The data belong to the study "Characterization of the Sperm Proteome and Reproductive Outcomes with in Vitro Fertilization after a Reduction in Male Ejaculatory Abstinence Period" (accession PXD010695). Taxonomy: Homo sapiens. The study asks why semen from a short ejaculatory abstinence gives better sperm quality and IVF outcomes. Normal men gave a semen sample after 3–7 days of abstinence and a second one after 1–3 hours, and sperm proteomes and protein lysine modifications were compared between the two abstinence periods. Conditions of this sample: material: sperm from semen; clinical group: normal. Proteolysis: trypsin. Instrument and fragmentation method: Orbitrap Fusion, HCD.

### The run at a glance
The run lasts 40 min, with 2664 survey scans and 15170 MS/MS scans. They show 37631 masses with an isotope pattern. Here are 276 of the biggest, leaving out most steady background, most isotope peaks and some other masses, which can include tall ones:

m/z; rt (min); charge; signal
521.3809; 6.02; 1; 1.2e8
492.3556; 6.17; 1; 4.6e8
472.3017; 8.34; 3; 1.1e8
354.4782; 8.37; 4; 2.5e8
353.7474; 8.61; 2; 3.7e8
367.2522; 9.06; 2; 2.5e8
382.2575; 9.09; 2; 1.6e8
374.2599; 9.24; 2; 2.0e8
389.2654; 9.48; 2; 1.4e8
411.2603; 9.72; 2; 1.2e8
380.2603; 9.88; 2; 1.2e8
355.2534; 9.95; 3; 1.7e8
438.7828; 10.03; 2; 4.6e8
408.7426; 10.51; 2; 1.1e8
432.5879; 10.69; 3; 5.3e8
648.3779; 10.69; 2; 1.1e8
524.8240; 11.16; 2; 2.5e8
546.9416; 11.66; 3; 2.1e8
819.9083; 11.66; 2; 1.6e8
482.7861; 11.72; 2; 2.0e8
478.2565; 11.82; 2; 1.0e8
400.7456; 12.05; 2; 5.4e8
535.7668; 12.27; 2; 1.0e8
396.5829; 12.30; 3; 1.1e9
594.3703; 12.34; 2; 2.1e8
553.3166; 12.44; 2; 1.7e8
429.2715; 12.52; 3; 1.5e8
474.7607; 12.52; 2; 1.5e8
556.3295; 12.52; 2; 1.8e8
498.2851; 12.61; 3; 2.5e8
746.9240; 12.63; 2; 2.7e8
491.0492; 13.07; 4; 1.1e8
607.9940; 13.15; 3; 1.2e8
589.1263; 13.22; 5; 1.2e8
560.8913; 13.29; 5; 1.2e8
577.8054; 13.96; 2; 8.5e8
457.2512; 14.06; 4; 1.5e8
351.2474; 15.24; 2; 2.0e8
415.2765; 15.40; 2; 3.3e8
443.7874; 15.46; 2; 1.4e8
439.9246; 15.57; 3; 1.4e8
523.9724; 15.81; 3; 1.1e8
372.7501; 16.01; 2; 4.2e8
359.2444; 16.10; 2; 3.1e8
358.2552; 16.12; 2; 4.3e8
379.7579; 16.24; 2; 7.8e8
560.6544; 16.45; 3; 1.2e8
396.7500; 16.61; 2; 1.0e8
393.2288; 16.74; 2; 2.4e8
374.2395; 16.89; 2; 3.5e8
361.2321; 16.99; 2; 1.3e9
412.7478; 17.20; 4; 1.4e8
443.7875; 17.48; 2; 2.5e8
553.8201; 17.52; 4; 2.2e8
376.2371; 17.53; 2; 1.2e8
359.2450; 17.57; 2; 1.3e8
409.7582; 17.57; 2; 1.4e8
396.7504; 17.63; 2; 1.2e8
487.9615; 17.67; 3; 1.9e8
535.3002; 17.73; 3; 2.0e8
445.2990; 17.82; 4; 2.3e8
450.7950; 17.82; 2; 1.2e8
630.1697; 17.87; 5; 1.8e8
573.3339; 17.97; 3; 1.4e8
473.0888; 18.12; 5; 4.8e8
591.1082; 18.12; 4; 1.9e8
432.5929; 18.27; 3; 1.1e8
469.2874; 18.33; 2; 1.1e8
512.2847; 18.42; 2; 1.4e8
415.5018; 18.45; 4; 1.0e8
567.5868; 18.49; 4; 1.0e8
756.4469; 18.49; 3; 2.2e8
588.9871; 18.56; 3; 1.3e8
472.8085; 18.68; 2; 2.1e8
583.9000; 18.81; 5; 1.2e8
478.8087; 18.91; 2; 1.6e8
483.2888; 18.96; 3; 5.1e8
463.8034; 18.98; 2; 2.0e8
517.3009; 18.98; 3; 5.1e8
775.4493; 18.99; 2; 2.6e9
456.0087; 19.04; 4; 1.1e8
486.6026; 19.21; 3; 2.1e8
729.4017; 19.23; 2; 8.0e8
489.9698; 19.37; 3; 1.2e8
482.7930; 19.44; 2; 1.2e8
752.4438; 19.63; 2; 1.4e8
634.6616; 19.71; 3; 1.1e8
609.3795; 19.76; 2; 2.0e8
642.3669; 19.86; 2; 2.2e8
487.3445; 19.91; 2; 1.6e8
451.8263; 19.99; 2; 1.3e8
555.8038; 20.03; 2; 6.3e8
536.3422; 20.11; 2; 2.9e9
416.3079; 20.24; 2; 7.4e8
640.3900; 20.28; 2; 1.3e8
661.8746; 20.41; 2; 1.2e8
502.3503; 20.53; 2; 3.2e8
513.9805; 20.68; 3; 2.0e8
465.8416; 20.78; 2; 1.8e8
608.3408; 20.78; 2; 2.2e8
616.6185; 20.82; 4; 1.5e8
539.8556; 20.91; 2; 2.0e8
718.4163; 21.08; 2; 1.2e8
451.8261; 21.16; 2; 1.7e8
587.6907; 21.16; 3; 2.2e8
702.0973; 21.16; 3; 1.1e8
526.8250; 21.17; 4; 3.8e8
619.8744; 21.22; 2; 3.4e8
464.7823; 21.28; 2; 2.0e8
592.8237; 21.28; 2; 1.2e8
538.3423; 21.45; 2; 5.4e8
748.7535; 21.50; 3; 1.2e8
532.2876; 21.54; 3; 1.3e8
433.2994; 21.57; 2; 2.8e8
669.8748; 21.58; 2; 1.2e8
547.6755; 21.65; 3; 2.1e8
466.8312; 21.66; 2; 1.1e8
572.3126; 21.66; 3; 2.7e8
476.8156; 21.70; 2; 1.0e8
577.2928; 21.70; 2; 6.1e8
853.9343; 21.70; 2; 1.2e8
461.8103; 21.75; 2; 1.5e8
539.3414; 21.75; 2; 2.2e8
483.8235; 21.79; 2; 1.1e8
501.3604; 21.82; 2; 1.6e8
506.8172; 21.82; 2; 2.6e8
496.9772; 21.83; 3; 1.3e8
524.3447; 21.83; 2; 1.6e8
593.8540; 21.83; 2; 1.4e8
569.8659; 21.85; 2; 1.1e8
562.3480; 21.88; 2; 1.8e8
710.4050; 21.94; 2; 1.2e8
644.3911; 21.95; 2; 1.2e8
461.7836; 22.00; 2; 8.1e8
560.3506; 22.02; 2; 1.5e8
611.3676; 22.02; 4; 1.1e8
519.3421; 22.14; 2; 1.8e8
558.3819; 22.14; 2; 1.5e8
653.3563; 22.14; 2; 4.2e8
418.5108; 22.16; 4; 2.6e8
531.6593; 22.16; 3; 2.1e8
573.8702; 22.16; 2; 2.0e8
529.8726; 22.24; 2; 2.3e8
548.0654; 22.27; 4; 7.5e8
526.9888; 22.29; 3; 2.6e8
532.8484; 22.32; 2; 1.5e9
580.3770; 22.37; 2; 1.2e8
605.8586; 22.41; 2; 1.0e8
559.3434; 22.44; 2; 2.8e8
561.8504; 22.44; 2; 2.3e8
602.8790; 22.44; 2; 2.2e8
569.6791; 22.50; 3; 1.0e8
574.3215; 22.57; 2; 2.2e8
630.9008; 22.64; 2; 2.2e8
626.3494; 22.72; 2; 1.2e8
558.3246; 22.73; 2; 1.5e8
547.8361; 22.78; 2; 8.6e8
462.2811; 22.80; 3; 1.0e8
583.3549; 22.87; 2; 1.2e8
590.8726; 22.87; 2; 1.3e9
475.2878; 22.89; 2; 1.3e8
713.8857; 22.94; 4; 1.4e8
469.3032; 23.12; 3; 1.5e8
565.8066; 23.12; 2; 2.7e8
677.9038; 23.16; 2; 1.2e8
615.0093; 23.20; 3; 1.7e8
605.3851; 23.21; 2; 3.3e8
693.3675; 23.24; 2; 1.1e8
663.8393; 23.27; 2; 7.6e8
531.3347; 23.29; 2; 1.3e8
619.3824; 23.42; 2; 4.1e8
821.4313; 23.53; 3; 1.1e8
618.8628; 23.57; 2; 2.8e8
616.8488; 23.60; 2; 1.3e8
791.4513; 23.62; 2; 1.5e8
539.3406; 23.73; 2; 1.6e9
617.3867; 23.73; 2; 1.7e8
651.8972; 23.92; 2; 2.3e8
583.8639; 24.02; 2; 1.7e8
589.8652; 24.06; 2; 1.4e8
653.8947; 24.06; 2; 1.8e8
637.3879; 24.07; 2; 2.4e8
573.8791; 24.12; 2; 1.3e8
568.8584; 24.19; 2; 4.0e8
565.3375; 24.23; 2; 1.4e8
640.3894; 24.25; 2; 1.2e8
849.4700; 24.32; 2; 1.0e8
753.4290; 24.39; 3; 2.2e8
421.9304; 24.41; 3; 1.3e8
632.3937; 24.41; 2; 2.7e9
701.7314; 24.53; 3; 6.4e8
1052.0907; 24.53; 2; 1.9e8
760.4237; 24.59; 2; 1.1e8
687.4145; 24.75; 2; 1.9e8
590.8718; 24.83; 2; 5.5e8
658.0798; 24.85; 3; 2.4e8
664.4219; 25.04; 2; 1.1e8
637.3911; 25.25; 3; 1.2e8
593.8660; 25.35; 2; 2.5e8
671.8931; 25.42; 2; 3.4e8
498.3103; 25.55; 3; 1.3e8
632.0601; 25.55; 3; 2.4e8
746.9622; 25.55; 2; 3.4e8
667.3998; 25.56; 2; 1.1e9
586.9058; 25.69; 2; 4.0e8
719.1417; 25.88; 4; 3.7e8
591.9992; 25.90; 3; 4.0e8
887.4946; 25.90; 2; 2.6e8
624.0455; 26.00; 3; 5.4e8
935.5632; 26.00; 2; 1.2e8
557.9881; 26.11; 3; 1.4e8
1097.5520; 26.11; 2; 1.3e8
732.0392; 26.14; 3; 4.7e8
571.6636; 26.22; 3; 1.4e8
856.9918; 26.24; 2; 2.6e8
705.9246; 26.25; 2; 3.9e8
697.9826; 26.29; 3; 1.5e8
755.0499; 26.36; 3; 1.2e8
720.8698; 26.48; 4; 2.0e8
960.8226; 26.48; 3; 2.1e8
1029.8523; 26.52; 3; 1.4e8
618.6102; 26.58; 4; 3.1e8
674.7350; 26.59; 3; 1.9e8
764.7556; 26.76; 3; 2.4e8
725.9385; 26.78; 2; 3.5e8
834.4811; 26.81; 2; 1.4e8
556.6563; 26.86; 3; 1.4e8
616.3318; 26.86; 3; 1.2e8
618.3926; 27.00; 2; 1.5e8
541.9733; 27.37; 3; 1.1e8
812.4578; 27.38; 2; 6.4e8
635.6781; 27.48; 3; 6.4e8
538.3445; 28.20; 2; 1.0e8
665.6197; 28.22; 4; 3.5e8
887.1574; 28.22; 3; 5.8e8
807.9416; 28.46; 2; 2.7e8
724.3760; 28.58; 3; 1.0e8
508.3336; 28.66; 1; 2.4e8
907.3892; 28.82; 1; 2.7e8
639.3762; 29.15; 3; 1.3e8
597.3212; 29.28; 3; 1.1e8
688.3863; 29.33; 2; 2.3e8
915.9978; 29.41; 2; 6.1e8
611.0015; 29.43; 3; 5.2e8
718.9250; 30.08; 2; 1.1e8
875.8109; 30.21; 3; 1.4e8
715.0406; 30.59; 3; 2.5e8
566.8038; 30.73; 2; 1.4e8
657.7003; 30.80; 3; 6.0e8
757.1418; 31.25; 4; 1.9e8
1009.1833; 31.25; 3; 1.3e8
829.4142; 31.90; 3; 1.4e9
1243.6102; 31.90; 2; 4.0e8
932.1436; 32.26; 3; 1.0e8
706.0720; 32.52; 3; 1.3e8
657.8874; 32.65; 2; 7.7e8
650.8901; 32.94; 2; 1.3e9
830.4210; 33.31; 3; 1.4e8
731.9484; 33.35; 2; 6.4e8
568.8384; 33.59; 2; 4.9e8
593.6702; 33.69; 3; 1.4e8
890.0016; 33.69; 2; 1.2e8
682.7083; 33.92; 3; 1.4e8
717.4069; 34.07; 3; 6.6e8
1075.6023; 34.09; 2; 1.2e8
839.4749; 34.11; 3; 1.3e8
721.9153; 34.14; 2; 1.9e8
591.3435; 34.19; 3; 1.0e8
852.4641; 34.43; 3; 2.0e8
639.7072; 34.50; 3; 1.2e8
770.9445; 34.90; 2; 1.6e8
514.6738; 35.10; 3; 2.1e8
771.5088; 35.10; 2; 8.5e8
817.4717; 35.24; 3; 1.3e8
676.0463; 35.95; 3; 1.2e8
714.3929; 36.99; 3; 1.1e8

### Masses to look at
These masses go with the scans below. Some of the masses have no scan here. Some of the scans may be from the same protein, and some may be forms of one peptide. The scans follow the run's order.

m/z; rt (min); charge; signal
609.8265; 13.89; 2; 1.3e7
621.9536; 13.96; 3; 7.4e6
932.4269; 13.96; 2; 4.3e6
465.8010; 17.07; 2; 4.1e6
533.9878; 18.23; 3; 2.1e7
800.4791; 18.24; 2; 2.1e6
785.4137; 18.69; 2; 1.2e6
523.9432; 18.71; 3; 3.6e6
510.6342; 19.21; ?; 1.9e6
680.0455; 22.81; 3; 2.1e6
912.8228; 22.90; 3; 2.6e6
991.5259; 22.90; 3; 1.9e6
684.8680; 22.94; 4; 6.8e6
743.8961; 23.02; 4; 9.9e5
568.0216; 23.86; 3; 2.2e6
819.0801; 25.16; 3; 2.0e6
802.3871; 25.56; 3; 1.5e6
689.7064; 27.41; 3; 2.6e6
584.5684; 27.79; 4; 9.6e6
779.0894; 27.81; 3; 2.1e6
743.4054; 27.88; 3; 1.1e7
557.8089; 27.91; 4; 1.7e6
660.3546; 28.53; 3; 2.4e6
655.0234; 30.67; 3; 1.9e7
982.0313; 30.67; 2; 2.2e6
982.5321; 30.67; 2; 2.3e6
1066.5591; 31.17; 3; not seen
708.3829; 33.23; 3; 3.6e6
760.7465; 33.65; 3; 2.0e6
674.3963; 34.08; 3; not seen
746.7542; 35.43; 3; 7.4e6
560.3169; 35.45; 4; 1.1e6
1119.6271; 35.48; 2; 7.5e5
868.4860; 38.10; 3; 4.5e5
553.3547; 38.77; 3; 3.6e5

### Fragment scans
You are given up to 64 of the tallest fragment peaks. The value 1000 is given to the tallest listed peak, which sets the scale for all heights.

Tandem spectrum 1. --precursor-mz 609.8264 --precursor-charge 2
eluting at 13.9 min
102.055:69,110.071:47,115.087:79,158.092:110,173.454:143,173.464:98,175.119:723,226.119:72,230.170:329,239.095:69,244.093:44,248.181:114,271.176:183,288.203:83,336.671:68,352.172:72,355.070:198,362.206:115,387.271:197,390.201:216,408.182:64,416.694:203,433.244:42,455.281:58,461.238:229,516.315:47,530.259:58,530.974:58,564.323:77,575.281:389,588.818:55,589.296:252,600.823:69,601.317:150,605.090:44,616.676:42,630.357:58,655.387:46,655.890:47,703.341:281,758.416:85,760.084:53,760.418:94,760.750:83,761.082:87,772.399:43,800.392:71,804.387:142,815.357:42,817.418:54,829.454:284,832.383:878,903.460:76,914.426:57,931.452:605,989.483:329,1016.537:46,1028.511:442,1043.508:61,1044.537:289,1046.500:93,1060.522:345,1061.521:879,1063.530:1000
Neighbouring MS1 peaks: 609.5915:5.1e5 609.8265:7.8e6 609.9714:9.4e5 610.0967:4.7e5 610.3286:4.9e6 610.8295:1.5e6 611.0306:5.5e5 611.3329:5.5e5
Peak assignments: 175.119 y1; 288.203 y2; 387.271 y3; 516.315 y4; 630.357 y5; 758.416 y6; 829.454 y7; 390.201 b1; 461.238 b2; 589.296 b3; 703.341 b4; 832.383 b5; 931.452 b6; 1044.537 b7; 158.092 y1-NH3; 271.176 y2-NH3; 815.357 b5-NH3; 914.426 b6-NH3; 362.206 a1; 433.244 a2; 804.387 a5; 903.460 a6; 1016.537 a7; 600.823 p-H2O^2; 601.317 p-NH3^2; 244.093 internal NE; 102.055 immonium E; 230.170 intact tag
Potential peptides:
#1 [+229.1629]-C[+57.0215]AQNEVLR - 99%
From: Coiled-coil domain-containing protein 136 (CCDC136, Q96JN2)

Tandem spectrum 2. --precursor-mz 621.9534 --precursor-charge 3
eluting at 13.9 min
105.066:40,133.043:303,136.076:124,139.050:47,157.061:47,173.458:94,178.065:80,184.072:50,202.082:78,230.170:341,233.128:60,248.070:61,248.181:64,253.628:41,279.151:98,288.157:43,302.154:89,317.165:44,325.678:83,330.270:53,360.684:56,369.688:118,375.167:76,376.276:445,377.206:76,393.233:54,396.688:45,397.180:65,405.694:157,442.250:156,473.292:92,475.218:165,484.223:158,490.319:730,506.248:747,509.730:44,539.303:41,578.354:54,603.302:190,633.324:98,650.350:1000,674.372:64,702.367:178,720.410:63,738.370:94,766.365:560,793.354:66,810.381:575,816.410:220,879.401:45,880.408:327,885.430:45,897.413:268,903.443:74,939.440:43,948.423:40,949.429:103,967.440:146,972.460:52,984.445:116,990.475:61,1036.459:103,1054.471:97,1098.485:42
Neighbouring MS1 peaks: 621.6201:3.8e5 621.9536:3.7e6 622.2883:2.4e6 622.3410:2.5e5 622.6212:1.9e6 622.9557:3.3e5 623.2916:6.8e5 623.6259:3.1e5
Peak assignments: 376.276 y1; 490.319 y2; 650.350 y3; 325.678 y3^2; 810.381 y4; 405.694 y4^2; 897.413 y5; 984.445 y6; 1098.485 y7; 377.206 b1; 506.248 b2; 603.302 b3; 766.365 b4; 880.408 b5; 967.440 b6; 1054.471 b7; 473.292 y2-NH3; 633.324 y3-NH3; 317.165 y3-NH3^2; 793.354 y4-NH3; 397.180 y4-NH3^2; 879.401 y5-H2O; 442.250 b2-CH4SO; 539.303 b3-CH4SO; 702.367 b4-CH4SO; 816.410 b5-CH4SO; 903.443 b6-CH4SO; 949.429 b6-H2O; 990.475 b7-CH4SO; 1036.459 b7-H2O; 738.370 a4; 939.440 a6; 184.072 internal NS-H2O; 202.082 internal NS; 248.070 internal SC[+57.0215]; 375.167 internal PYN; 133.043 immonium C(cam); 136.076 immonium Y; 230.170 intact tag
Potential peptides:
#1 [+229.1629]-M[+15.9949]EPYNSSC[+57.0215]C[+57.0215]NK[+229.1629] - 99%
From: Sperm microtubule inner protein 6 (SPMIP6, Q8NCR6)

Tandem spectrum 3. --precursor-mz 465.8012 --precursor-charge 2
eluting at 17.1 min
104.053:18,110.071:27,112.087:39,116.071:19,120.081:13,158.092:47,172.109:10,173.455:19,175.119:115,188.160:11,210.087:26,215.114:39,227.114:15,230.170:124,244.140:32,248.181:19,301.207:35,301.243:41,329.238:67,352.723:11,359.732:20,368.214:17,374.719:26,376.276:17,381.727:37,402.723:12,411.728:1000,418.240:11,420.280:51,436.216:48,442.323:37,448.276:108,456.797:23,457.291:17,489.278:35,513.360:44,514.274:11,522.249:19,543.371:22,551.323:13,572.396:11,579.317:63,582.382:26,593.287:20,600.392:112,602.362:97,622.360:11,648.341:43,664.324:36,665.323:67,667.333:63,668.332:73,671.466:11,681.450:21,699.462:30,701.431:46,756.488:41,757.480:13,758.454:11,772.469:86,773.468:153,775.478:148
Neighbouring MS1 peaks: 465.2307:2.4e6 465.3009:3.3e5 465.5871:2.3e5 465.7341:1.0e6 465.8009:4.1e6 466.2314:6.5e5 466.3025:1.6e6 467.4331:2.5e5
Peak assignments: 175.119 y1; 418.240 y4; 489.278 y5; 602.362 y6; 329.238 b1; 442.323 b2; 513.360 b3; 600.392 b4; 699.462 b5; 756.488 b6; 158.092 y1-NH3; 215.114 y2-NH3; 582.382 b4-H2O; 681.450 b5-H2O; 301.243 a1; 572.396 a4; 671.466 a5; 456.797 p-H2O^2; 457.291 p-NH3^2; 112.087 immonium R-NH3; 230.170 intact tag
Potential peptides:
#1 [+229.1629]-VIASVGR - 99%
From: Spermatogenesis-associated protein 31H1 (SPATA31H1, Q68DN1)

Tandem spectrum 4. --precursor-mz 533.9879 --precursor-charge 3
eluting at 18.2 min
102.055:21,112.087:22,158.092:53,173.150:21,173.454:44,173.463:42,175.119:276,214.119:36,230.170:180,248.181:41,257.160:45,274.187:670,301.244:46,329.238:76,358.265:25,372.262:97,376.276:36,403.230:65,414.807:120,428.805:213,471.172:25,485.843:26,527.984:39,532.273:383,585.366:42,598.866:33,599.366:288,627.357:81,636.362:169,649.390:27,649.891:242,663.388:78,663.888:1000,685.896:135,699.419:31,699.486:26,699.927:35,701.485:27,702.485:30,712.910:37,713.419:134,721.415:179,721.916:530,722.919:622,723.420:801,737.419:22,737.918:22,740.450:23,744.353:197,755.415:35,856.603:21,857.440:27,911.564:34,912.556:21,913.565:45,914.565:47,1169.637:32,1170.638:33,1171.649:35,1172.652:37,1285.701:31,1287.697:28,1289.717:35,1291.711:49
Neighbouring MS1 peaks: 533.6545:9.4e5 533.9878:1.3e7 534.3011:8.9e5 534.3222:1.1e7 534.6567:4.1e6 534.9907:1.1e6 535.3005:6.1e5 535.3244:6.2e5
Peak assignments: 175.119 y1; 274.187 y2; 403.230 y3; 532.273 y4; 744.353 y6; 857.440 y7; 636.362 y9^2; 329.238 b1; 372.262 b3^2; 856.603 b4; 428.805 b4^2; 599.366 b7^2; 663.888 b8^2; 713.419 b9^2; 158.092 y1-NH3; 257.160 y2-NH3; 627.357 y9-H2O^2; 301.244 a1; 358.265 a2; 527.984 p-H2O^3; 471.172 internal PDEE; 102.055 immonium E; 112.087 immonium R-NH3; 230.170 intact tag
Potential peptides:
#1 [+229.1629]-VGK[+229.1629]IPDEEVR - 99%
From: Endophilin-A3 (SH3GL3, Q99963)

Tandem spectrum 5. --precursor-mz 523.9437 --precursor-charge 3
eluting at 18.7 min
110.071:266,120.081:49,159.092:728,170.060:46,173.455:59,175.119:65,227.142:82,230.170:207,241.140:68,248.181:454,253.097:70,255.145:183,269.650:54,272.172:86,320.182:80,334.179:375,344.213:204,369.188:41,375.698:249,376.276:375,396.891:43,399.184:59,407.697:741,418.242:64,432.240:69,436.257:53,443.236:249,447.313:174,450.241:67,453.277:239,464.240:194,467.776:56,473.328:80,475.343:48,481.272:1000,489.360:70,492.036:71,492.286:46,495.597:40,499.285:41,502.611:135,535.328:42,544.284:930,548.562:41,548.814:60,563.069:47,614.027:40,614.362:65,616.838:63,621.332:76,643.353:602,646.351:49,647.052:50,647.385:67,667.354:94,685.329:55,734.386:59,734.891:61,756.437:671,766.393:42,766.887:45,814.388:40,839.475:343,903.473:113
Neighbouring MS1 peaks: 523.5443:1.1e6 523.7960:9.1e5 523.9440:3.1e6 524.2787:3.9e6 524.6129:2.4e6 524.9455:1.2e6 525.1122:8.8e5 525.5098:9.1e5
Peak assignments: 175.119 y1; 272.172 y2; 443.236 y4; 544.284 y5; 643.353 y6; 756.437 y7; 903.473 y8; 344.213 b1; 481.272 b2; 241.140 b2^2; 667.354 b3; 334.179 b3^2; 814.388 b4; 407.697 b4^2; 464.240 b5^2; 255.145 y2-NH3; 369.188 y3-NH3; 839.475 y8-CH4SO; 399.184 b4-NH3^2; 453.277 a2; 502.611 p-CH4SO^3; 110.071 immonium H; 159.092 immonium W; 230.170 intact tag
Potential peptides:
#1 [+229.1629]-NHWM[+15.9949]LVTGNPR - 99%
From: Cilia- and flagella-associated protein 161 (CFAP161, Q6P656)

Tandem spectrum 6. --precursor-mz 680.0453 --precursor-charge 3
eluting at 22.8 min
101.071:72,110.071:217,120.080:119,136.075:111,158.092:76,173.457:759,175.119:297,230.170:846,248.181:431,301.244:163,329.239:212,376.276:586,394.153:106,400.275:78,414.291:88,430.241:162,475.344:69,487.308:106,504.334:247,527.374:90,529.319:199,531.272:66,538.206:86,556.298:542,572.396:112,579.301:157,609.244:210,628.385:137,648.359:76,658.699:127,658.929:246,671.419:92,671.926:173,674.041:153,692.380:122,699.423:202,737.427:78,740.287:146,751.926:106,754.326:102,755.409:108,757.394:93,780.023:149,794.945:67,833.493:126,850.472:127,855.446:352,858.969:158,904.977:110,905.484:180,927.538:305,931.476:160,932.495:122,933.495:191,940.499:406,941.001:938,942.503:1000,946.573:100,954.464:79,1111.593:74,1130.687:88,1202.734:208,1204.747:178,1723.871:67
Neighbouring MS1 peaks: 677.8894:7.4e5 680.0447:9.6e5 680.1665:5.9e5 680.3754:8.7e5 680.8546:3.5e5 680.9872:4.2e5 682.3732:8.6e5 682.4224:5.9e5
Peak assignments: 175.119 y1; 754.326 y6; 1111.593 y7; 556.298 y7^2; 755.409 y11^2; 855.446 y13^2; 329.239 b1; 400.275 b2; 529.319 b3; 628.385 b4; 699.423 b5; 927.538 b7; 671.419 b9^2; 794.945 b11^2; 858.969 b12^2; 932.495 b13^2; 158.092 y1-NH3; 850.472 b12-NH3^2; 301.244 a1; 674.041 p-H2O^3; 101.071 immonium Q; 120.080 immonium F; 230.170 intact tag
Potential peptides:
#1 [+229.1629]-VAEVALDK[+229.1629]GC[+57.0215]SQFR - 99%
From: Thialysine N-epsilon-acetyltransferase (SAT2, Q96F10)

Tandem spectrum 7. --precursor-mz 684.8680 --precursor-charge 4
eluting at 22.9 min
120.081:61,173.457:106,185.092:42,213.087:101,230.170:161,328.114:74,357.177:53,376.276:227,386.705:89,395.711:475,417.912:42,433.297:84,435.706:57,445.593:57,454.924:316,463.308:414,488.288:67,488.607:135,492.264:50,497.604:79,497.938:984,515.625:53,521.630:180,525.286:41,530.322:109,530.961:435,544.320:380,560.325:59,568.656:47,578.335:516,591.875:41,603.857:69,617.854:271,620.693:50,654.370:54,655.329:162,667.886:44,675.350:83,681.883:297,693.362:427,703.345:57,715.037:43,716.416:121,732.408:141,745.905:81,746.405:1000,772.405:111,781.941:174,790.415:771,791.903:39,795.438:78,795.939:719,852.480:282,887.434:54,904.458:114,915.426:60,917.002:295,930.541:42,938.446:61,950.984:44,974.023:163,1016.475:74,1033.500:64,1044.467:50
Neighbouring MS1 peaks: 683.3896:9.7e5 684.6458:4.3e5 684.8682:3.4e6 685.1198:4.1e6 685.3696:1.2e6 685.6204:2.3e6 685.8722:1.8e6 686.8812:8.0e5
Peak assignments: 376.276 y1; 463.308 y2; 578.335 y3; 693.362 y4; 790.415 y5; 395.711 y5^2; 904.458 y6; 1033.500 y7; 544.320 b5^2; 617.854 b6^2; 681.883 b7^2; 454.924 b7^3; 746.405 b8^2; 497.938 b8^3; 795.939 b9^2; 530.961 b9^3; 852.480 b10^2; 568.656 b10^3; 917.002 b11^2; 974.023 b12^2; 560.325 y3-H2O; 675.350 y4-H2O; 772.405 y5-H2O; 386.705 y5-H2O^2; 887.434 y6-NH3; 1016.475 y7-NH3; 185.092 internal PD-CO; 213.087 internal PD; 328.114 internal PDD; 357.177 internal QEV; 120.081 immonium F; 230.170 intact tag
Potential peptides:
#1 [+229.1629]-FK[+229.1629]ESHFQEVLENPDDSK[+229.1629] - 99%
From: Coiled-coil domain-containing protein 136 (CCDC136, Q96JN2)

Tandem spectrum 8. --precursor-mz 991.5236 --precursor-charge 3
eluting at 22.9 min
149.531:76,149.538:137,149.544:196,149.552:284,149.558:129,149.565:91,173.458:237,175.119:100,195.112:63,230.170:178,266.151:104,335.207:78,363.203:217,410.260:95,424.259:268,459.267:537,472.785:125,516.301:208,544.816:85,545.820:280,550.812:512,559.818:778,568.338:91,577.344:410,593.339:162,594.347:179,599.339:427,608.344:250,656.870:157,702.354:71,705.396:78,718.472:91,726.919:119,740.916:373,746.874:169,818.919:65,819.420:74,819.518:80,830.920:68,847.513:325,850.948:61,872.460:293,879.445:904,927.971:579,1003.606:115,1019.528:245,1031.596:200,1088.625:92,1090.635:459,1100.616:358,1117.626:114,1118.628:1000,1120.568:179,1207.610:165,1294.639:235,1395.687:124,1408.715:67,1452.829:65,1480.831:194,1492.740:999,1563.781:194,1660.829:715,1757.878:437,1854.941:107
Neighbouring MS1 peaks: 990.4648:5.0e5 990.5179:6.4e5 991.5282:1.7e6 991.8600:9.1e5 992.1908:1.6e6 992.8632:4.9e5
Peak assignments: 175.119 y1; 459.267 y4; 702.354 y6; 872.460 y8; 1019.528 y9; 1120.568 y10; 1207.610 y11; 1294.639 y12; 1395.687 y13; 1492.740 y14; 746.874 y14^2; 1563.781 y15; 1660.829 y16; 830.920 y16^2; 1757.878 y17; 879.445 y17^2; 1854.941 y18; 927.971 y18^2; 718.472 b2; 847.513 b3; 424.259 b3^2; 472.785 b4^2; 1031.596 b5; 516.301 b5^2; 1118.628 b6; 559.818 b6^2; 608.344 b7^2; 656.870 b8^2; 705.396 b9^2; 1480.831 b10; 740.916 b10^2; 1100.616 b6-H2O; 550.812 b6-H2O^2; 599.339 b7-H2O^2; 819.518 a3; 1003.606 a5; 1090.635 a6; 1452.829 a10; 195.112 internal PP; 266.151 internal PPA; 363.203 internal PPPA; 230.170 intact tag
Potential peptides:
#1 [+229.1629]-MK[+229.1629]EPSSPPPAPTSSTFGLQDGNLR - 99%
From: MICOS complex subunit MIC25 (CHCHD6, Q9BRQ6)

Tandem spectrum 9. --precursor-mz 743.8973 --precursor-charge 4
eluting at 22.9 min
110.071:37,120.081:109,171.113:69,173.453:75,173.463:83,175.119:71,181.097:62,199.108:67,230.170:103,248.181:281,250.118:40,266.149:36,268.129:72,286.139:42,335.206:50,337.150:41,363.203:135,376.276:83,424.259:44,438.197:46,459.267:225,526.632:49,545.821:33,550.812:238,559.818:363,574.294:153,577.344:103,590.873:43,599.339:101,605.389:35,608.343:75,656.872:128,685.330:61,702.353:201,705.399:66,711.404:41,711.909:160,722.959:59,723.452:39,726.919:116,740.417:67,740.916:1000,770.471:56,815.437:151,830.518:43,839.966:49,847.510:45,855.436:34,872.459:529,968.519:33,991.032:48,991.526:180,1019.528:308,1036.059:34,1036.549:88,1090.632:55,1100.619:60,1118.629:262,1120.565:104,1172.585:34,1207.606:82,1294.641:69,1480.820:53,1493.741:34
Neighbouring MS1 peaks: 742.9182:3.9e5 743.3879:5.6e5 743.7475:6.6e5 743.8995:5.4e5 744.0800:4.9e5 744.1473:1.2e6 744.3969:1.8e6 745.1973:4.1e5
The same neutral mass as scan 8, in a different charge state and at about the same time. Shared peaks include that scan's y1, y4, y6, y8, y9, y10, y11 and y12.
Peak assignments: 175.119 y1; 459.267 y4; 574.294 y5; 702.353 y6; 815.437 y7; 872.459 y8; 1019.528 y9; 1120.565 y10; 1207.606 y11; 1294.641 y12; 847.510 b3; 424.259 b3^2; 1118.629 b6; 559.818 b6^2; 608.343 b7^2; 656.872 b8^2; 705.399 b9^2; 1480.820 b10; 740.916 b10^2; 839.966 b12^2; 685.330 y6-NH3; 855.436 y8-NH3; 1100.619 b6-H2O; 550.812 b6-H2O^2; 599.339 b7-H2O^2; 968.519 b15-H2O^2; 1090.632 a6; 991.526 p^3; 171.113 internal GL; 181.097 internal PT-H2O; 199.108 internal PT; 266.149 internal PPA; 268.129 internal PTS-H2O; 286.139 internal PTS; 363.203 internal PPPA; 120.081 immonium F; 230.170 intact tag
Potential peptides:
#1 [+229.1629]-MK[+229.1629]EPSSPPPAPTSSTFGLQDGNLR - 99%
From: MICOS complex subunit MIC25 (CHCHD6, Q9BRQ6)

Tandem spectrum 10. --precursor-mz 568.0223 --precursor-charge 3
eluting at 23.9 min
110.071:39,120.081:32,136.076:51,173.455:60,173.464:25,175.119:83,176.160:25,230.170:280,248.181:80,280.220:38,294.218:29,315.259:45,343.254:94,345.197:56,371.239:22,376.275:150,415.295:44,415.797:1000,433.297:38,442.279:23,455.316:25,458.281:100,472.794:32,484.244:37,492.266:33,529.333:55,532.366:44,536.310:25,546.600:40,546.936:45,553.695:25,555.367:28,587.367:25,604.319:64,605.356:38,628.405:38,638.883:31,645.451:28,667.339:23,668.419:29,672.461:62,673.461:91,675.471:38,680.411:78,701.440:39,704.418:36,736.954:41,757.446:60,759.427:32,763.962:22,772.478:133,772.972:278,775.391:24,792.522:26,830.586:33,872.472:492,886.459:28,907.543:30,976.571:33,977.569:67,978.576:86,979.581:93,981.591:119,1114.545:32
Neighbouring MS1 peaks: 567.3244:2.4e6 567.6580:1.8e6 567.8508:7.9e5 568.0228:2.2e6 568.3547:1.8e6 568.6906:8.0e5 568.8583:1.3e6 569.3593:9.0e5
Peak assignments: 376.275 y1; 830.586 y3; 415.797 y3^2; 587.367 y6^2; 680.411 y7^2; 343.254 b1; 529.333 b2; 628.405 b3; 757.446 b4; 872.472 b5; 315.259 a1; 455.316 internal PK[+229.1629]; 230.170 intact tag
Potential peptides:
#1 [+229.1629]-LWVEDPK[+229.1629]K[+229.1629] - 99%
From: Serine/threonine-protein kinase WNK3 (WNK3, Q9BYP7) (or a close relative)

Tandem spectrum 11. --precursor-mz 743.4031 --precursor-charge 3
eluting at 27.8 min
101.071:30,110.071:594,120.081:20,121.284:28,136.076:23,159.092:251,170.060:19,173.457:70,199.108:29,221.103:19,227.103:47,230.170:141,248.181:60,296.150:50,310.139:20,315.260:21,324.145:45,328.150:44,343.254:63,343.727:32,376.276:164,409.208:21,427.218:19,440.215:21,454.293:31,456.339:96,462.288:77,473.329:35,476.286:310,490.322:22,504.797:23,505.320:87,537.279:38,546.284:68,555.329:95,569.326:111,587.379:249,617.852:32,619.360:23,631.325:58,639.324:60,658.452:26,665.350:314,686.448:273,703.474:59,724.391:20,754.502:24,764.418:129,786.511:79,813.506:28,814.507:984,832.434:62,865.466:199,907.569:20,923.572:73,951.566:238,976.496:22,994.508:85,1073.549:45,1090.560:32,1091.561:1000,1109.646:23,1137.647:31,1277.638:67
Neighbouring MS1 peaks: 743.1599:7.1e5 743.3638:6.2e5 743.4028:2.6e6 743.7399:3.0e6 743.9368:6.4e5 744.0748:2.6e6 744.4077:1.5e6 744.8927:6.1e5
Peak assignments: 376.276 y1; 505.320 y2; 665.350 y3; 764.418 y4; 865.466 y5; 994.508 y6; 1091.561 y7; 546.284 y7^2; 1277.638 y8; 639.324 y8^2; 343.254 b1; 456.339 b2; 587.379 b3; 686.448 b4; 814.507 b5; 951.566 b6; 476.286 b6^2; 1137.647 b7; 569.326 b7^2; 617.852 b8^2; 976.496 y6-H2O; 1073.549 y7-H2O; 537.279 y7-H2O^2; 724.391 b10-NH3^2; 315.260 a1; 658.452 a4; 786.511 a5; 923.572 a6; 1109.646 a7; 199.108 internal PE-CO; 227.103 internal PE; 296.150 internal HW-CO; 310.139 internal PET-H2O; 324.145 internal HW; 328.150 internal PET; 427.218 internal PETV; 101.071 immonium Q; 110.071 immonium H; 159.092 immonium W; 230.170 intact tag
Potential peptides:
#1 [+229.1629]-LIMVQHWPETVC[+57.0215]EK[+229.1629] - 99%
From: Ribonuclease T2 (RNASET2, O00584)

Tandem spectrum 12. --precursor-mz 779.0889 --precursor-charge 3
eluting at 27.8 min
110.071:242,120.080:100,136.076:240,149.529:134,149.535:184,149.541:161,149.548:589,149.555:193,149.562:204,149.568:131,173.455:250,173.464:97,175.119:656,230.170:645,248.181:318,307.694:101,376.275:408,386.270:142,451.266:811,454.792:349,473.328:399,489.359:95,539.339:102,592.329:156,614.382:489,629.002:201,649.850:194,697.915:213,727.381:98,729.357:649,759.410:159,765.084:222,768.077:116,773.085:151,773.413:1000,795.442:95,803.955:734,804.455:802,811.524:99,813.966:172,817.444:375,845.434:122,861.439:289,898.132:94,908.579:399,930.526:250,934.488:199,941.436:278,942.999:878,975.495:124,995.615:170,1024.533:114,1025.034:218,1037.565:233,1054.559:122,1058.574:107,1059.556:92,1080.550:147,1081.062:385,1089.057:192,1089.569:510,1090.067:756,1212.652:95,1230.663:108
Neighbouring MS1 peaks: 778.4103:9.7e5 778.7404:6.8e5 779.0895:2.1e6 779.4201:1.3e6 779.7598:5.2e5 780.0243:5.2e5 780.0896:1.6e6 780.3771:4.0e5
Peak assignments: 175.119 y1; 451.266 y3; 729.357 y5; 941.436 y7; 649.850 y8^2; 861.439 y11^2; 975.495 y13^2; 386.270 b1; 614.382 b3; 307.694 b3^2; 1037.565 b6; 697.915 b7^2; 803.955 b9^2; 942.999 b11^2; 1024.533 b12^2; 1081.062 b13^2; 795.442 b9-NH3^2; 934.488 b11-NH3^2; 773.085 p-H2O^3; 773.413 p-NH3^3; 120.080 immonium F; 136.076 immonium Y; 230.170 intact tag; 804.455 b9^2 iso1; 1025.034 b12^2 iso1
Potential peptides:
#1 [+229.1629]-RLDFFEK[+229.1629]PDYDYLR - 99%
From: Casein kinase I isoform gamma-2 (CSNK1G2, P78368) (or a close relative)

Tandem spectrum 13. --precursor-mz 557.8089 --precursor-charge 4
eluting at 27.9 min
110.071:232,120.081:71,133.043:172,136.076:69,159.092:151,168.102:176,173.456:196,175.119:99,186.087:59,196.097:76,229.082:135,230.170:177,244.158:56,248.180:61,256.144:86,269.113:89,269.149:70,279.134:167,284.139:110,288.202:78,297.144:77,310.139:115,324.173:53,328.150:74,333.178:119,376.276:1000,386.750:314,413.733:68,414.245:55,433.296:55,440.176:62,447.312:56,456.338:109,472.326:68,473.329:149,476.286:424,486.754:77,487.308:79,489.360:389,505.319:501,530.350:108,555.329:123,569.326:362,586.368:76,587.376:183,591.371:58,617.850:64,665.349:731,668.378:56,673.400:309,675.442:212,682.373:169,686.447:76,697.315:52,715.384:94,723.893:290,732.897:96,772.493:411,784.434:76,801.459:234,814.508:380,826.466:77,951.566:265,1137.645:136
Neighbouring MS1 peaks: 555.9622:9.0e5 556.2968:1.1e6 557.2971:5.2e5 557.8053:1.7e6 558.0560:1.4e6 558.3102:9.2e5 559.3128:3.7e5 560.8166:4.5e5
The same neutral mass as scan 11, at another charge and at about the same time. Recurring here: scan 11's b6, b6^2, b7, b7^2, b8^2, y1, y2 and y3.
Peak assignments: 376.276 y1; 505.319 y2; 665.349 y3; 333.178 y3^2; 456.338 b2; 587.376 b3; 686.447 b4; 814.508 b5; 951.566 b6; 476.286 b6^2; 1137.645 b7; 569.326 b7^2; 617.850 b8^2; 682.373 b9^2; 732.897 b10^2; 487.308 y2-H2O; 244.158 y2-H2O^2; 324.173 y3-H2O^2; 723.893 b10-H2O^2; 256.144 internal WP-CO; 284.139 internal WP; 310.139 internal PET-H2O; 328.150 internal PET; 110.071 immonium H; 133.043 immonium C(cam); 159.092 immonium W; 230.170 intact tag
Potential peptides:
#1 [+229.1629]-LIMVQHWPETVC[+57.0215]EK[+229.1629] - 90%
From: Ribonuclease T2 (RNASET2, O00584)

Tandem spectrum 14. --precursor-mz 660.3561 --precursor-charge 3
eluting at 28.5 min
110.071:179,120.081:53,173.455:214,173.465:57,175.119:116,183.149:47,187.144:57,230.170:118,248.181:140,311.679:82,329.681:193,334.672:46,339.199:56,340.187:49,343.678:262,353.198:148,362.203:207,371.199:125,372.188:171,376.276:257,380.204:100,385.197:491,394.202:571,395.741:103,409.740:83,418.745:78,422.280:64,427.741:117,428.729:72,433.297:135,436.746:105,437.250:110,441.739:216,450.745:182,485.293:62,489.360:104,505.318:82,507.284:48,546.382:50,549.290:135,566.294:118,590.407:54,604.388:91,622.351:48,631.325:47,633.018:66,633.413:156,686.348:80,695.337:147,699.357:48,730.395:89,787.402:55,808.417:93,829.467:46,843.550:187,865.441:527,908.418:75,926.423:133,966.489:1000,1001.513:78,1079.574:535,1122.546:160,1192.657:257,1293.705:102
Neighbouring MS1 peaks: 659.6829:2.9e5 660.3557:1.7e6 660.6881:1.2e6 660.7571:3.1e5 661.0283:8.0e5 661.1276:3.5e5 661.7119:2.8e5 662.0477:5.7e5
Peak assignments: 175.119 y1; 437.250 y3; 566.294 y4; 695.337 y5; 808.417 y6; 865.441 y7; 966.489 y8; 1079.574 y9; 1192.657 y10; 1293.705 y11; 549.290 b3; 686.348 b4; 343.678 b4^2; 787.402 b5; 394.202 b5^2; 450.745 b6^2; 507.284 b7^2; 485.293 b3-CH4SO; 622.351 b4-CH4SO; 334.672 b4-H2O^2; 385.197 b5-H2O^2; 441.739 b6-H2O^2; 110.071 immonium H; 230.170 intact tag
Potential peptides:
#1 [+229.1629]-M[+15.9949]ATHTLITGLEEYVR - 99%
From: Large proline-rich protein BAG6 (BAG6, P46379)

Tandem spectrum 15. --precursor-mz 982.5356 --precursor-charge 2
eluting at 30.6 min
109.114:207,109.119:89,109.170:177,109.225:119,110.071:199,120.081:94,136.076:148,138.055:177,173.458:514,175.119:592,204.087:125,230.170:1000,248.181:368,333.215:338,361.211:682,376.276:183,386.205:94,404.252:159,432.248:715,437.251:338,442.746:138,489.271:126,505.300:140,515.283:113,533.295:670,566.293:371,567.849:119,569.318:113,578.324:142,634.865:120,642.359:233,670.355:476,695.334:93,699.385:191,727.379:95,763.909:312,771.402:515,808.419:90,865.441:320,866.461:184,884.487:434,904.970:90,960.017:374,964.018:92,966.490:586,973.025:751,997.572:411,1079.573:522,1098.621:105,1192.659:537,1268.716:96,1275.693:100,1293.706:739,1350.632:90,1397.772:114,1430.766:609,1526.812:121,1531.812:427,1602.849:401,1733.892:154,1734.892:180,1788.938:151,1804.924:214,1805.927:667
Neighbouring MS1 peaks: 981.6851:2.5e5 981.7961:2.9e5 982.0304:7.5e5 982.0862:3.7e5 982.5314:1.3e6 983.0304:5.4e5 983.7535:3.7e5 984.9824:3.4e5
Peak assignments: 175.119 y1; 437.251 y3; 566.293 y4; 695.334 y5; 808.419 y6; 865.441 y7; 966.490 y8; 1079.573 y9; 1192.659 y10; 1293.706 y11; 1430.766 y12; 1531.812 y13; 1602.849 y14; 361.211 b1; 432.248 b2; 533.295 b3; 670.355 b4; 771.402 b5; 884.487 b6; 997.572 b7; 1098.621 b8; 578.324 b9^2; 1268.716 b10; 634.865 b10^2; 1397.772 b11; 699.385 b11^2; 1526.812 b12; 763.909 b12^2; 1788.938 b14; 1275.693 y11-H2O; 515.283 b3-H2O; 569.318 b9-H2O^2; 333.215 a1; 404.252 a2; 505.300 a3; 642.359 a4; 973.025 p-H2O^2; 110.071 immonium H; 136.076 immonium Y; 230.170 intact tag
Potential peptides:
#1 [+229.1629]-MATHTLITGLEEYVR picked at isotope +1 - 99%
From: Large proline-rich protein BAG6 (BAG6, P46379)

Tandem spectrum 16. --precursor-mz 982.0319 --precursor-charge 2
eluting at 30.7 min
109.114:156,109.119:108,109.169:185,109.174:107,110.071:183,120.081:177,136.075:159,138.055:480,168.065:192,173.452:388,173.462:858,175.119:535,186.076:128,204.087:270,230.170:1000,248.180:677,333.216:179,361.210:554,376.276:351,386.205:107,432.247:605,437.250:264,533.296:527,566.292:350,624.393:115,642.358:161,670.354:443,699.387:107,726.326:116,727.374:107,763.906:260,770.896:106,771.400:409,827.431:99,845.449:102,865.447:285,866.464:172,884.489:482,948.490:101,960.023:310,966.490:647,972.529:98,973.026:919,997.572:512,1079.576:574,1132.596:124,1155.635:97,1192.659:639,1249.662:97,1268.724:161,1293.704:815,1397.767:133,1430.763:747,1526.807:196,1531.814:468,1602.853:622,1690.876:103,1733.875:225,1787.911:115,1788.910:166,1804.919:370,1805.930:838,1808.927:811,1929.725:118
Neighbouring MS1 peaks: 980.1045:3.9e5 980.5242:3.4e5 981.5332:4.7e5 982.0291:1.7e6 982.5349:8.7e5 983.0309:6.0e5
Compared with scan 14, the neutral mass is about 16.00 Da lighter. Recurring here: that scan's y1, y3, y4, y7, y8, y9, y10 and y11. Moved by the same mass: scan 14's b3 to 533.296, b4 to 670.354, b5 to 771.400.
Peak assignments: 175.119 y1; 437.250 y3; 566.292 y4; 865.447 y7; 966.490 y8; 1079.576 y9; 1192.659 y10; 1293.704 y11; 1430.763 y12; 1531.814 y13; 1602.853 y14; 361.210 b1; 432.247 b2; 533.296 b3; 670.354 b4; 771.400 b5; 884.489 b6; 997.572 b7; 1155.635 b9; 1268.724 b10; 1397.767 b11; 699.387 b11^2; 1526.807 b12; 763.906 b12^2; 333.216 a1; 642.358 a4; 973.026 p-H2O^2; 110.071 immonium H; 136.075 immonium Y; 230.170 intact tag
Potential peptides:
#1 [+229.1629]-MATHTLITGLEEYVR - 99%
From: Large proline-rich protein BAG6 (BAG6, P46379)

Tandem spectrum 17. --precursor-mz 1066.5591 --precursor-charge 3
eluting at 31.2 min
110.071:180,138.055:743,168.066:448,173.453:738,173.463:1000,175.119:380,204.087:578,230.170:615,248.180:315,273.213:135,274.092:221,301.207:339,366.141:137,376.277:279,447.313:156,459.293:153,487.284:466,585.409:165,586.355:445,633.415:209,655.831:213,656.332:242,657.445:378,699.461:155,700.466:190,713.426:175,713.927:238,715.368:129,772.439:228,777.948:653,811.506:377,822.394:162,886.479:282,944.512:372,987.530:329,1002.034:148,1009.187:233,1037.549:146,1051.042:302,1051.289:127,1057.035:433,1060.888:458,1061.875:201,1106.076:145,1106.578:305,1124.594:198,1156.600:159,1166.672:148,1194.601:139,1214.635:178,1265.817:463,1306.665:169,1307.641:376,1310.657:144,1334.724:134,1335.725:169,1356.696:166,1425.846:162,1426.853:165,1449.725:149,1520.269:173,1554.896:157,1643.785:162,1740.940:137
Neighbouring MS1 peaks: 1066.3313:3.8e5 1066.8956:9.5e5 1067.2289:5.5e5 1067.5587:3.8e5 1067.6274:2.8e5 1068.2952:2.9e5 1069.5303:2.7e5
Peak assignments: 175.119 y1; 585.409 y5; 811.506 y7; 1265.817 y9; 633.415 y9^2; 1425.846 y10; 713.426 y10^2; 1554.896 y11; 777.948 y11^2; 1740.940 y13; 944.512 y14^2; 1002.034 y15^2; 1037.549 y16^2; 1106.076 y17^2; 1156.600 y18^2; 1306.665 y20^2; 301.207 b1; 487.284 b2; 586.355 b3; 772.439 b4; 886.479 b5; 987.530 b6; 1124.594 b7; 1310.657 b9; 655.831 b9^2; 1643.785 b12; 822.394 b12^2; 1106.578 b7-H2O; 273.213 a1; 459.293 a2; 1060.888 p-NH3^3; 110.071 immonium H; 230.170 intact tag; 656.332 b9^2 iso1; 713.927 y10^2 iso1; 1426.853 y10 iso1
Potential peptides:
#1 [+229.1629]-AWVWNTHADFADEC[+57.0215]PK[+229.1629]PELLAIR - 99%
From: Ran-specific GTPase-activating protein (RANBP1, P43487)

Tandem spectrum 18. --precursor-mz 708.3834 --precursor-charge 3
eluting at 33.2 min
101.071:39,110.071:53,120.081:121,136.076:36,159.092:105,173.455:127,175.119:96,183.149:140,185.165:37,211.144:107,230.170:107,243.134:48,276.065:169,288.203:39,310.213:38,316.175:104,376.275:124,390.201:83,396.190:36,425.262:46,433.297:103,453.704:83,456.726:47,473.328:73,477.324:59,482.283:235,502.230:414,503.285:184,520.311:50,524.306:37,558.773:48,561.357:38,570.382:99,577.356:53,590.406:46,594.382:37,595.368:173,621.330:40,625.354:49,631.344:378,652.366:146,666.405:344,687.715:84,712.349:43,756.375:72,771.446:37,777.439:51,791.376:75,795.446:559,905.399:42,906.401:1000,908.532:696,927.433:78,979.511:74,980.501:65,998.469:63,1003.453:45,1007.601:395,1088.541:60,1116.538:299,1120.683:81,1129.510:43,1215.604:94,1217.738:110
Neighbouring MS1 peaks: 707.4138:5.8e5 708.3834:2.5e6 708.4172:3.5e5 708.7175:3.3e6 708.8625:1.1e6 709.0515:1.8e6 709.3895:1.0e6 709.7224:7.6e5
Peak assignments: 175.119 y1; 288.203 y2; 425.262 y3; 482.283 y4; 595.368 y5; 666.405 y6; 795.446 y7; 908.532 y8; 1007.601 y9; 1120.683 y10; 1217.738 y11; 390.201 b1; 503.285 b2; 631.344 b3; 791.376 b4; 906.401 b5; 1003.453 b6; 1116.538 b7; 1215.604 b8; 777.439 y7-H2O; 1088.541 a7; 183.149 internal PL-CO; 211.144 internal PL; 243.134 internal LE; 276.065 internal C[+57.0215]D; 310.213 internal PLV; 101.071 immonium Q; 110.071 immonium H; 230.170 intact tag
Potential peptides:
#1 [+229.1629]-C[+57.0215]LQC[+57.0215]DPLVLEALGHLR - 99%
From: Izumo sperm-egg fusion protein 2 (IZUMO2, Q6UXV1)

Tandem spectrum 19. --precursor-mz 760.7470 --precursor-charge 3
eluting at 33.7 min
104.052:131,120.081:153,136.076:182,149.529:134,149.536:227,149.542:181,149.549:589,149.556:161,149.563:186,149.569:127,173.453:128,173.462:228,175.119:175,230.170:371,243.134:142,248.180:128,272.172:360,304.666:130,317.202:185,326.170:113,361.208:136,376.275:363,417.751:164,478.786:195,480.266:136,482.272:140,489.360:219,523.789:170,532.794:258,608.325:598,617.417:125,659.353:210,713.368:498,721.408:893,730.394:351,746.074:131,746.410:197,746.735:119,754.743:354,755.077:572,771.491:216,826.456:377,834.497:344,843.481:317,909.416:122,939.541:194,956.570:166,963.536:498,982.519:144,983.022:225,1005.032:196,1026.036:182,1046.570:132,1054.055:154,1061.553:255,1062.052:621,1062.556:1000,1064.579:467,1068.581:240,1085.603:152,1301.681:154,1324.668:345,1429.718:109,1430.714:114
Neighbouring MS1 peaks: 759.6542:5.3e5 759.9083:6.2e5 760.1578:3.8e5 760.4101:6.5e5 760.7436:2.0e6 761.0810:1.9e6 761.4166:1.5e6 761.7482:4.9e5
Peak assignments: 175.119 y1; 272.172 y2; 730.394 y6; 843.481 y7; 956.570 y8; 478.786 y8^2; 1085.603 y9; 659.353 y11^2; 982.519 y16^2; 317.202 b1; 480.266 b2; 608.325 b3; 721.408 b4; 834.497 b5; 963.536 b6; 1064.579 b7; 1324.668 b9; 1005.032 b15^2; 713.368 y6-NH3; 826.456 y7-NH3; 939.541 y8-NH3; 1068.581 y9-NH3; 1429.718 y12-NH3; 1046.570 b7-H2O; 754.743 p-H2O^3; 755.077 p-NH3^3; 243.134 internal LE; 104.052 immonium M; 136.076 immonium Y; 230.170 intact tag; 983.022 y16^2 iso1; 1430.714 y12-NH3 iso1
Potential peptides:
#1 [+229.1629]-SYQILETMELLSQSRPR - 99%
From: Spermatogenesis-associated protein 31H1 (SPATA31H1, Q68DN1)

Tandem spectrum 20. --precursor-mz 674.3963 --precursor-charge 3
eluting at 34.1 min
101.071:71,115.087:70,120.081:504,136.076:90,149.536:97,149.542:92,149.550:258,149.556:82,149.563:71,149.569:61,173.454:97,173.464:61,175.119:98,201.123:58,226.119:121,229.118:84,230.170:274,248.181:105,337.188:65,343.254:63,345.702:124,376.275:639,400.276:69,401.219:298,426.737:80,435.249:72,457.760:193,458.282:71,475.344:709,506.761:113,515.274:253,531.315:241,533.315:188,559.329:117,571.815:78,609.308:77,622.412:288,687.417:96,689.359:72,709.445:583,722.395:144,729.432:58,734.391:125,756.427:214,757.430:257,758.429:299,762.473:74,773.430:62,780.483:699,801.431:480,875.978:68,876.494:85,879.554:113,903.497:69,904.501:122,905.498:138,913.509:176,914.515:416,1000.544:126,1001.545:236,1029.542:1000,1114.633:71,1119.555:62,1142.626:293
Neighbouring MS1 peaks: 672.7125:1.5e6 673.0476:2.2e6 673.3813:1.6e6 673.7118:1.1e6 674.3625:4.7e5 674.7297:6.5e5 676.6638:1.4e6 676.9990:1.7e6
Peak assignments: 376.275 y1; 475.344 y2; 622.412 y3; 709.445 y4; 780.483 y5; 879.554 y6; 458.282 b2; 559.329 b3; 801.431 b5; 914.515 b6; 1029.542 b7; 1142.626 b8; 762.473 y5-H2O; 773.430 a5; 1001.545 a7; 1114.633 a8; 201.123 internal LD-CO; 229.118 internal LD; 101.071 immonium Q; 120.081 immonium F; 230.170 intact tag
Potential peptides:
#1 [+229.1629]-VETNQLDLVASFVK[+229.1629] - 99%
From: Izumo sperm-egg fusion protein 2 (IZUMO2, Q6UXV1)

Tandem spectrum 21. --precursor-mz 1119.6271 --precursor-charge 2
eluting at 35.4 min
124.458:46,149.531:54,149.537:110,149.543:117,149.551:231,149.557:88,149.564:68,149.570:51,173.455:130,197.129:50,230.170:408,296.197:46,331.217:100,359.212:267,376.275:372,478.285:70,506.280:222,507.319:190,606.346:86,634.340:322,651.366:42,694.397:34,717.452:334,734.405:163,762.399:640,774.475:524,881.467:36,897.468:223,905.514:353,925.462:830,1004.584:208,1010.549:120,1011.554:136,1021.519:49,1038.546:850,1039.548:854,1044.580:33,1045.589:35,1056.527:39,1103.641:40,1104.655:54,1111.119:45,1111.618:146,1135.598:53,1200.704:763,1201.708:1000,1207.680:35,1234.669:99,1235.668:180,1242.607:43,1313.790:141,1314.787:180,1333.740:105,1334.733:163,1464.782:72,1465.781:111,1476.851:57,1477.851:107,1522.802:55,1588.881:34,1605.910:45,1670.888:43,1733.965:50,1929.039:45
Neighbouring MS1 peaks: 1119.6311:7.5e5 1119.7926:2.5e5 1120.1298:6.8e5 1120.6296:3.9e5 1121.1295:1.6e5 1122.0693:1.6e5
Peak assignments: 376.275 y1; 507.319 y2; 717.452 y4; 774.475 y5; 905.514 y6; 1004.584 y7; 1103.641 y8; 1200.704 y9; 1313.790 y10; 1476.851 y11; 359.212 b1; 506.280 b2; 634.340 b3; 762.399 b4; 925.462 b5; 1038.546 b6; 1135.598 b7; 1234.669 b8; 1333.740 b9; 1464.782 b10; 1021.519 b6-NH3; 331.217 a1; 478.285 a2; 606.346 a3; 734.405 a4; 897.468 a5; 1010.549 a6; 1111.119 p-NH3^2; 197.129 internal PV; 296.197 internal PVV; 230.170 intact tag; 1011.554 a6 iso1; 1039.548 b6 iso1; 1201.708 y9 iso1; 1314.787 y10 iso1; 1334.733 b9 iso1; 1465.781 b10 iso1
Potential peptides:
#1 [+229.1629]-EFQQYLPVVMGPLMK[+229.1629] - 99%
From: Importin-5 (IPO5, O00410)

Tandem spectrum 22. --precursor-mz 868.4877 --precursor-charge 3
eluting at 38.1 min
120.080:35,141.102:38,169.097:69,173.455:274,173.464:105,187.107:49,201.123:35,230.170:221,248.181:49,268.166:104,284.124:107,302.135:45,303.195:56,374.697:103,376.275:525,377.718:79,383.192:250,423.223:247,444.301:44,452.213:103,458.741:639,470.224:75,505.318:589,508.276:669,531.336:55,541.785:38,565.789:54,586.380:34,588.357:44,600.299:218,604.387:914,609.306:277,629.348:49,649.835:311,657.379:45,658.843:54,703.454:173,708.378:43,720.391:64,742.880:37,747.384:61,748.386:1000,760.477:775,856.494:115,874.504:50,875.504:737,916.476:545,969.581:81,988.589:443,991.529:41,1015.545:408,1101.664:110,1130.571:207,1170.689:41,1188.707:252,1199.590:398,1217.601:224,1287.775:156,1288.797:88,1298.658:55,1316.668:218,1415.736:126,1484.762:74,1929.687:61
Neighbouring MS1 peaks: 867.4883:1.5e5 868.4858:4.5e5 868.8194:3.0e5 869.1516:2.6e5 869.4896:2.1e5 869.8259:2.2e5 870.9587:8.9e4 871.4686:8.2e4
Peak assignments: 376.275 y1; 505.318 y2; 604.387 y3; 703.454 y4; 760.477 y5; 875.504 y6; 988.589 y7; 1101.664 y8; 1188.707 y9; 1287.775 y10; 444.301 b2; 531.336 b3; 588.357 b4; 748.386 b5; 916.476 b7; 1015.545 b8; 1130.571 b9; 1217.601 b10; 1316.668 b11; 1415.736 b12; 586.380 y3-H2O; 1170.689 y9-H2O; 1199.590 b10-H2O; 1298.658 b11-H2O; 1484.762 b13-H2O; 720.391 a5; 141.102 internal PA-CO; 169.097 internal PA; 187.107 internal SV; 201.123 internal LS; 268.166 internal PAV; 284.124 internal VDS-H2O; 302.135 internal VDS; 383.192 internal PAVD; 470.224 internal PAVDS; 230.170 intact tag
Potential peptides:
#1 [+229.1629]-TLSGC[+57.0215]PAVDSVVSLLDGVVEK[+229.1629] - 99%
From: E3 ubiquitin-protein transferase MAEA (MAEA, Q7L5Y9)

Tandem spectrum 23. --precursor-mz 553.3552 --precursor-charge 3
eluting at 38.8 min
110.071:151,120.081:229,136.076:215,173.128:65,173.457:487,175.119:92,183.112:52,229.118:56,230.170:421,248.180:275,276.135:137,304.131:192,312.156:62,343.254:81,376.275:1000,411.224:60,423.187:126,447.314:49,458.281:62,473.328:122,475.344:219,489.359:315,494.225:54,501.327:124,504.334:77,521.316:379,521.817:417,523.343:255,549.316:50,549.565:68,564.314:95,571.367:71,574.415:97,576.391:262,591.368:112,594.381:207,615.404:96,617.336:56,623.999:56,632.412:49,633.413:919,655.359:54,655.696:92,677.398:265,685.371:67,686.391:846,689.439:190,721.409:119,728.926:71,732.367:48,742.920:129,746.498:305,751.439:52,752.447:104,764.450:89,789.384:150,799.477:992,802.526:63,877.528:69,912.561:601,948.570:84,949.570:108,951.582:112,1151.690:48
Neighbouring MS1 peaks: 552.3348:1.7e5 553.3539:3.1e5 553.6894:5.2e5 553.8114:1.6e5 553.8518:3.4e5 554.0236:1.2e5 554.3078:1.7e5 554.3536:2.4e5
Peak assignments: 376.275 y1; 489.359 y2; 576.391 y3; 633.413 y4; 746.498 y5; 458.281 b2; 571.367 b3; 686.391 b4; 799.477 b5; 912.561 b6; 615.404 y4-H2O; 1151.690 b9-H2O; 229.118 internal LD; 230.170 intact tag
Potential peptides:
#1 [+229.1629]-DLLDLLLGSLK[+229.1629] - 98%
From: Maestro heat-like repeat-containing protein family member 7 (MROH7, Q68CQ1)

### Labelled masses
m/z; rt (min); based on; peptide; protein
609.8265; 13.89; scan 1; [+229.1629]-C[+57.0215]AQNEVLR; CCDC136
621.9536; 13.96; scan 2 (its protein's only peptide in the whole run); [+229.1629]-M[+15.9949]EPYNSSC[+57.0215]C[+57.0215]NK[+229.1629]; SPMIP6 (rests on one peptide)
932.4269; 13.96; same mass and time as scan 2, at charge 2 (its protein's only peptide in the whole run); [+229.1629]-M[+15.9949]EPYNSSC[+57.0215]C[+57.0215]NK[+229.1629]; SPMIP6 (rests on one peptide)
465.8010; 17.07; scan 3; [+229.1629]-VIASVGR; SPATA31H1
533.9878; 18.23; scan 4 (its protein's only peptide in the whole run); [+229.1629]-VGK[+229.1629]IPDEEVR; SH3GL3 (rests on one peptide)
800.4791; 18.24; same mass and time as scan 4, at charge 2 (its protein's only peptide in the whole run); [+229.1629]-VGK[+229.1629]IPDEEVR; SH3GL3 (rests on one peptide)
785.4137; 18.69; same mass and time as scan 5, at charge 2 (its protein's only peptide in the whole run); [+229.1629]-NHWM[+15.9949]LVTGNPR; CFAP161 (rests on one peptide)
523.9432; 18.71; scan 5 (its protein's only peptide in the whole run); [+229.1629]-NHWM[+15.9949]LVTGNPR; CFAP161 (rests on one peptide)
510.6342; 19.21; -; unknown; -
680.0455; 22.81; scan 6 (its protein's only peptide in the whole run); [+229.1629]-VAEVALDK[+229.1629]GC[+57.0215]SQFR; SAT2 (rests on one peptide)
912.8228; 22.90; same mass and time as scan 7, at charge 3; [+229.1629]-FK[+229.1629]ESHFQEVLENPDDSK[+229.1629]; CCDC136
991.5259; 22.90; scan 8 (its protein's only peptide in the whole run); [+229.1629]-MK[+229.1629]EPSSPPPAPTSSTFGLQDGNLR; CHCHD6 (rests on one peptide)
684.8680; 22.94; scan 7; [+229.1629]-FK[+229.1629]ESHFQEVLENPDDSK[+229.1629]; CCDC136
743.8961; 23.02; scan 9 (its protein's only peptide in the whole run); [+229.1629]-MK[+229.1629]EPSSPPPAPTSSTFGLQDGNLR; CHCHD6 (rests on one peptide)
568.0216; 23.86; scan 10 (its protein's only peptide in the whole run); [+229.1629]-LWVEDPK[+229.1629]K[+229.1629]; WNK3 (or a close relative) (rests on one peptide)
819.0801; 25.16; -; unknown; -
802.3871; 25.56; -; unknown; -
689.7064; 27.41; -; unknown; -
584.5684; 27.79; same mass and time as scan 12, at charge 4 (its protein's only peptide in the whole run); [+229.1629]-RLDFFEK[+229.1629]PDYDYLR; CSNK1G2 (or a close relative) (rests on one peptide)
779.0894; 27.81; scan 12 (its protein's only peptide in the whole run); [+229.1629]-RLDFFEK[+229.1629]PDYDYLR; CSNK1G2 (or a close relative) (rests on one peptide)
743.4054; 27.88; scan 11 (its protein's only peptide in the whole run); [+229.1629]-LIMVQHWPETVC[+57.0215]EK[+229.1629]; RNASET2 (rests on one peptide)
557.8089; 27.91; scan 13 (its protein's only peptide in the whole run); [+229.1629]-LIMVQHWPETVC[+57.0215]EK[+229.1629]; RNASET2 (rests on one peptide)
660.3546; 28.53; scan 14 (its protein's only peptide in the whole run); [+229.1629]-M[+15.9949]ATHTLITGLEEYVR; BAG6 (rests on one peptide)
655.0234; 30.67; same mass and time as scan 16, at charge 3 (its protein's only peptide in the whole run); [+229.1629]-MATHTLITGLEEYVR; BAG6 (rests on one peptide)
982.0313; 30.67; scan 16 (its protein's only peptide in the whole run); [+229.1629]-MATHTLITGLEEYVR; BAG6 (rests on one peptide)
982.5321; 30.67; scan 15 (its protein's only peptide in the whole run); [+229.1629]-MATHTLITGLEEYVR picked at isotope +1; BAG6 (rests on one peptide)
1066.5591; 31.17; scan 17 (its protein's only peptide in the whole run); [+229.1629]-AWVWNTHADFADEC[+57.0215]PK[+229.1629]PELLAIR; RANBP1 (rests on one peptide)
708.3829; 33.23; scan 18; [+229.1629]-C[+57.0215]LQC[+57.0215]DPLVLEALGHLR; IZUMO2
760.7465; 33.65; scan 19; [+229.1629]-SYQILETMELLSQSRPR; SPATA31H1
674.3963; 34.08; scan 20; [+229.1629]-VETNQLDLVASFVK[+229.1629]; IZUMO2
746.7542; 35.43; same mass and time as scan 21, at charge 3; [+229.1629]-EFQQYLPVVMGPLMK[+229.1629]; IPO5
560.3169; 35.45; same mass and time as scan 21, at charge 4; [+229.1629]-EFQQYLPVVMGPLMK[+229.1629]; IPO5
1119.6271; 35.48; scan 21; [+229.1629]-EFQQYLPVVMGPLMK[+229.1629]; IPO5
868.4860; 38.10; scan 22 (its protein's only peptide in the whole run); [+229.1629]-TLSGC[+57.0215]PAVDSVVSLLDGVVEK[+229.1629]; MAEA (rests on one peptide)
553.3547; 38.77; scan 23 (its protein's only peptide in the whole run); [+229.1629]-DLLDLLLGSLK[+229.1629]; MROH7 (rests on one peptide)

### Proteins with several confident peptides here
- Scans 1 and 7: 2 peptides of Coiled-coil domain-containing protein 136 (CCDC136, Q96JN2). These scans cover residues 347-354 and 649-665 of its 1154 residues.
- Scans 3 and 19: 2 peptides of Spermatogenesis-associated protein 31H1 (SPATA31H1, Q68DN1). These scans cover residues 228-244 and 1367-1373 of its 1984 residues.
- Scans 18 and 20: 2 peptides of Izumo sperm-egg fusion protein 2 (IZUMO2, Q6UXV1). These scans cover residues 21-36 and 77-90 of its 221 residues.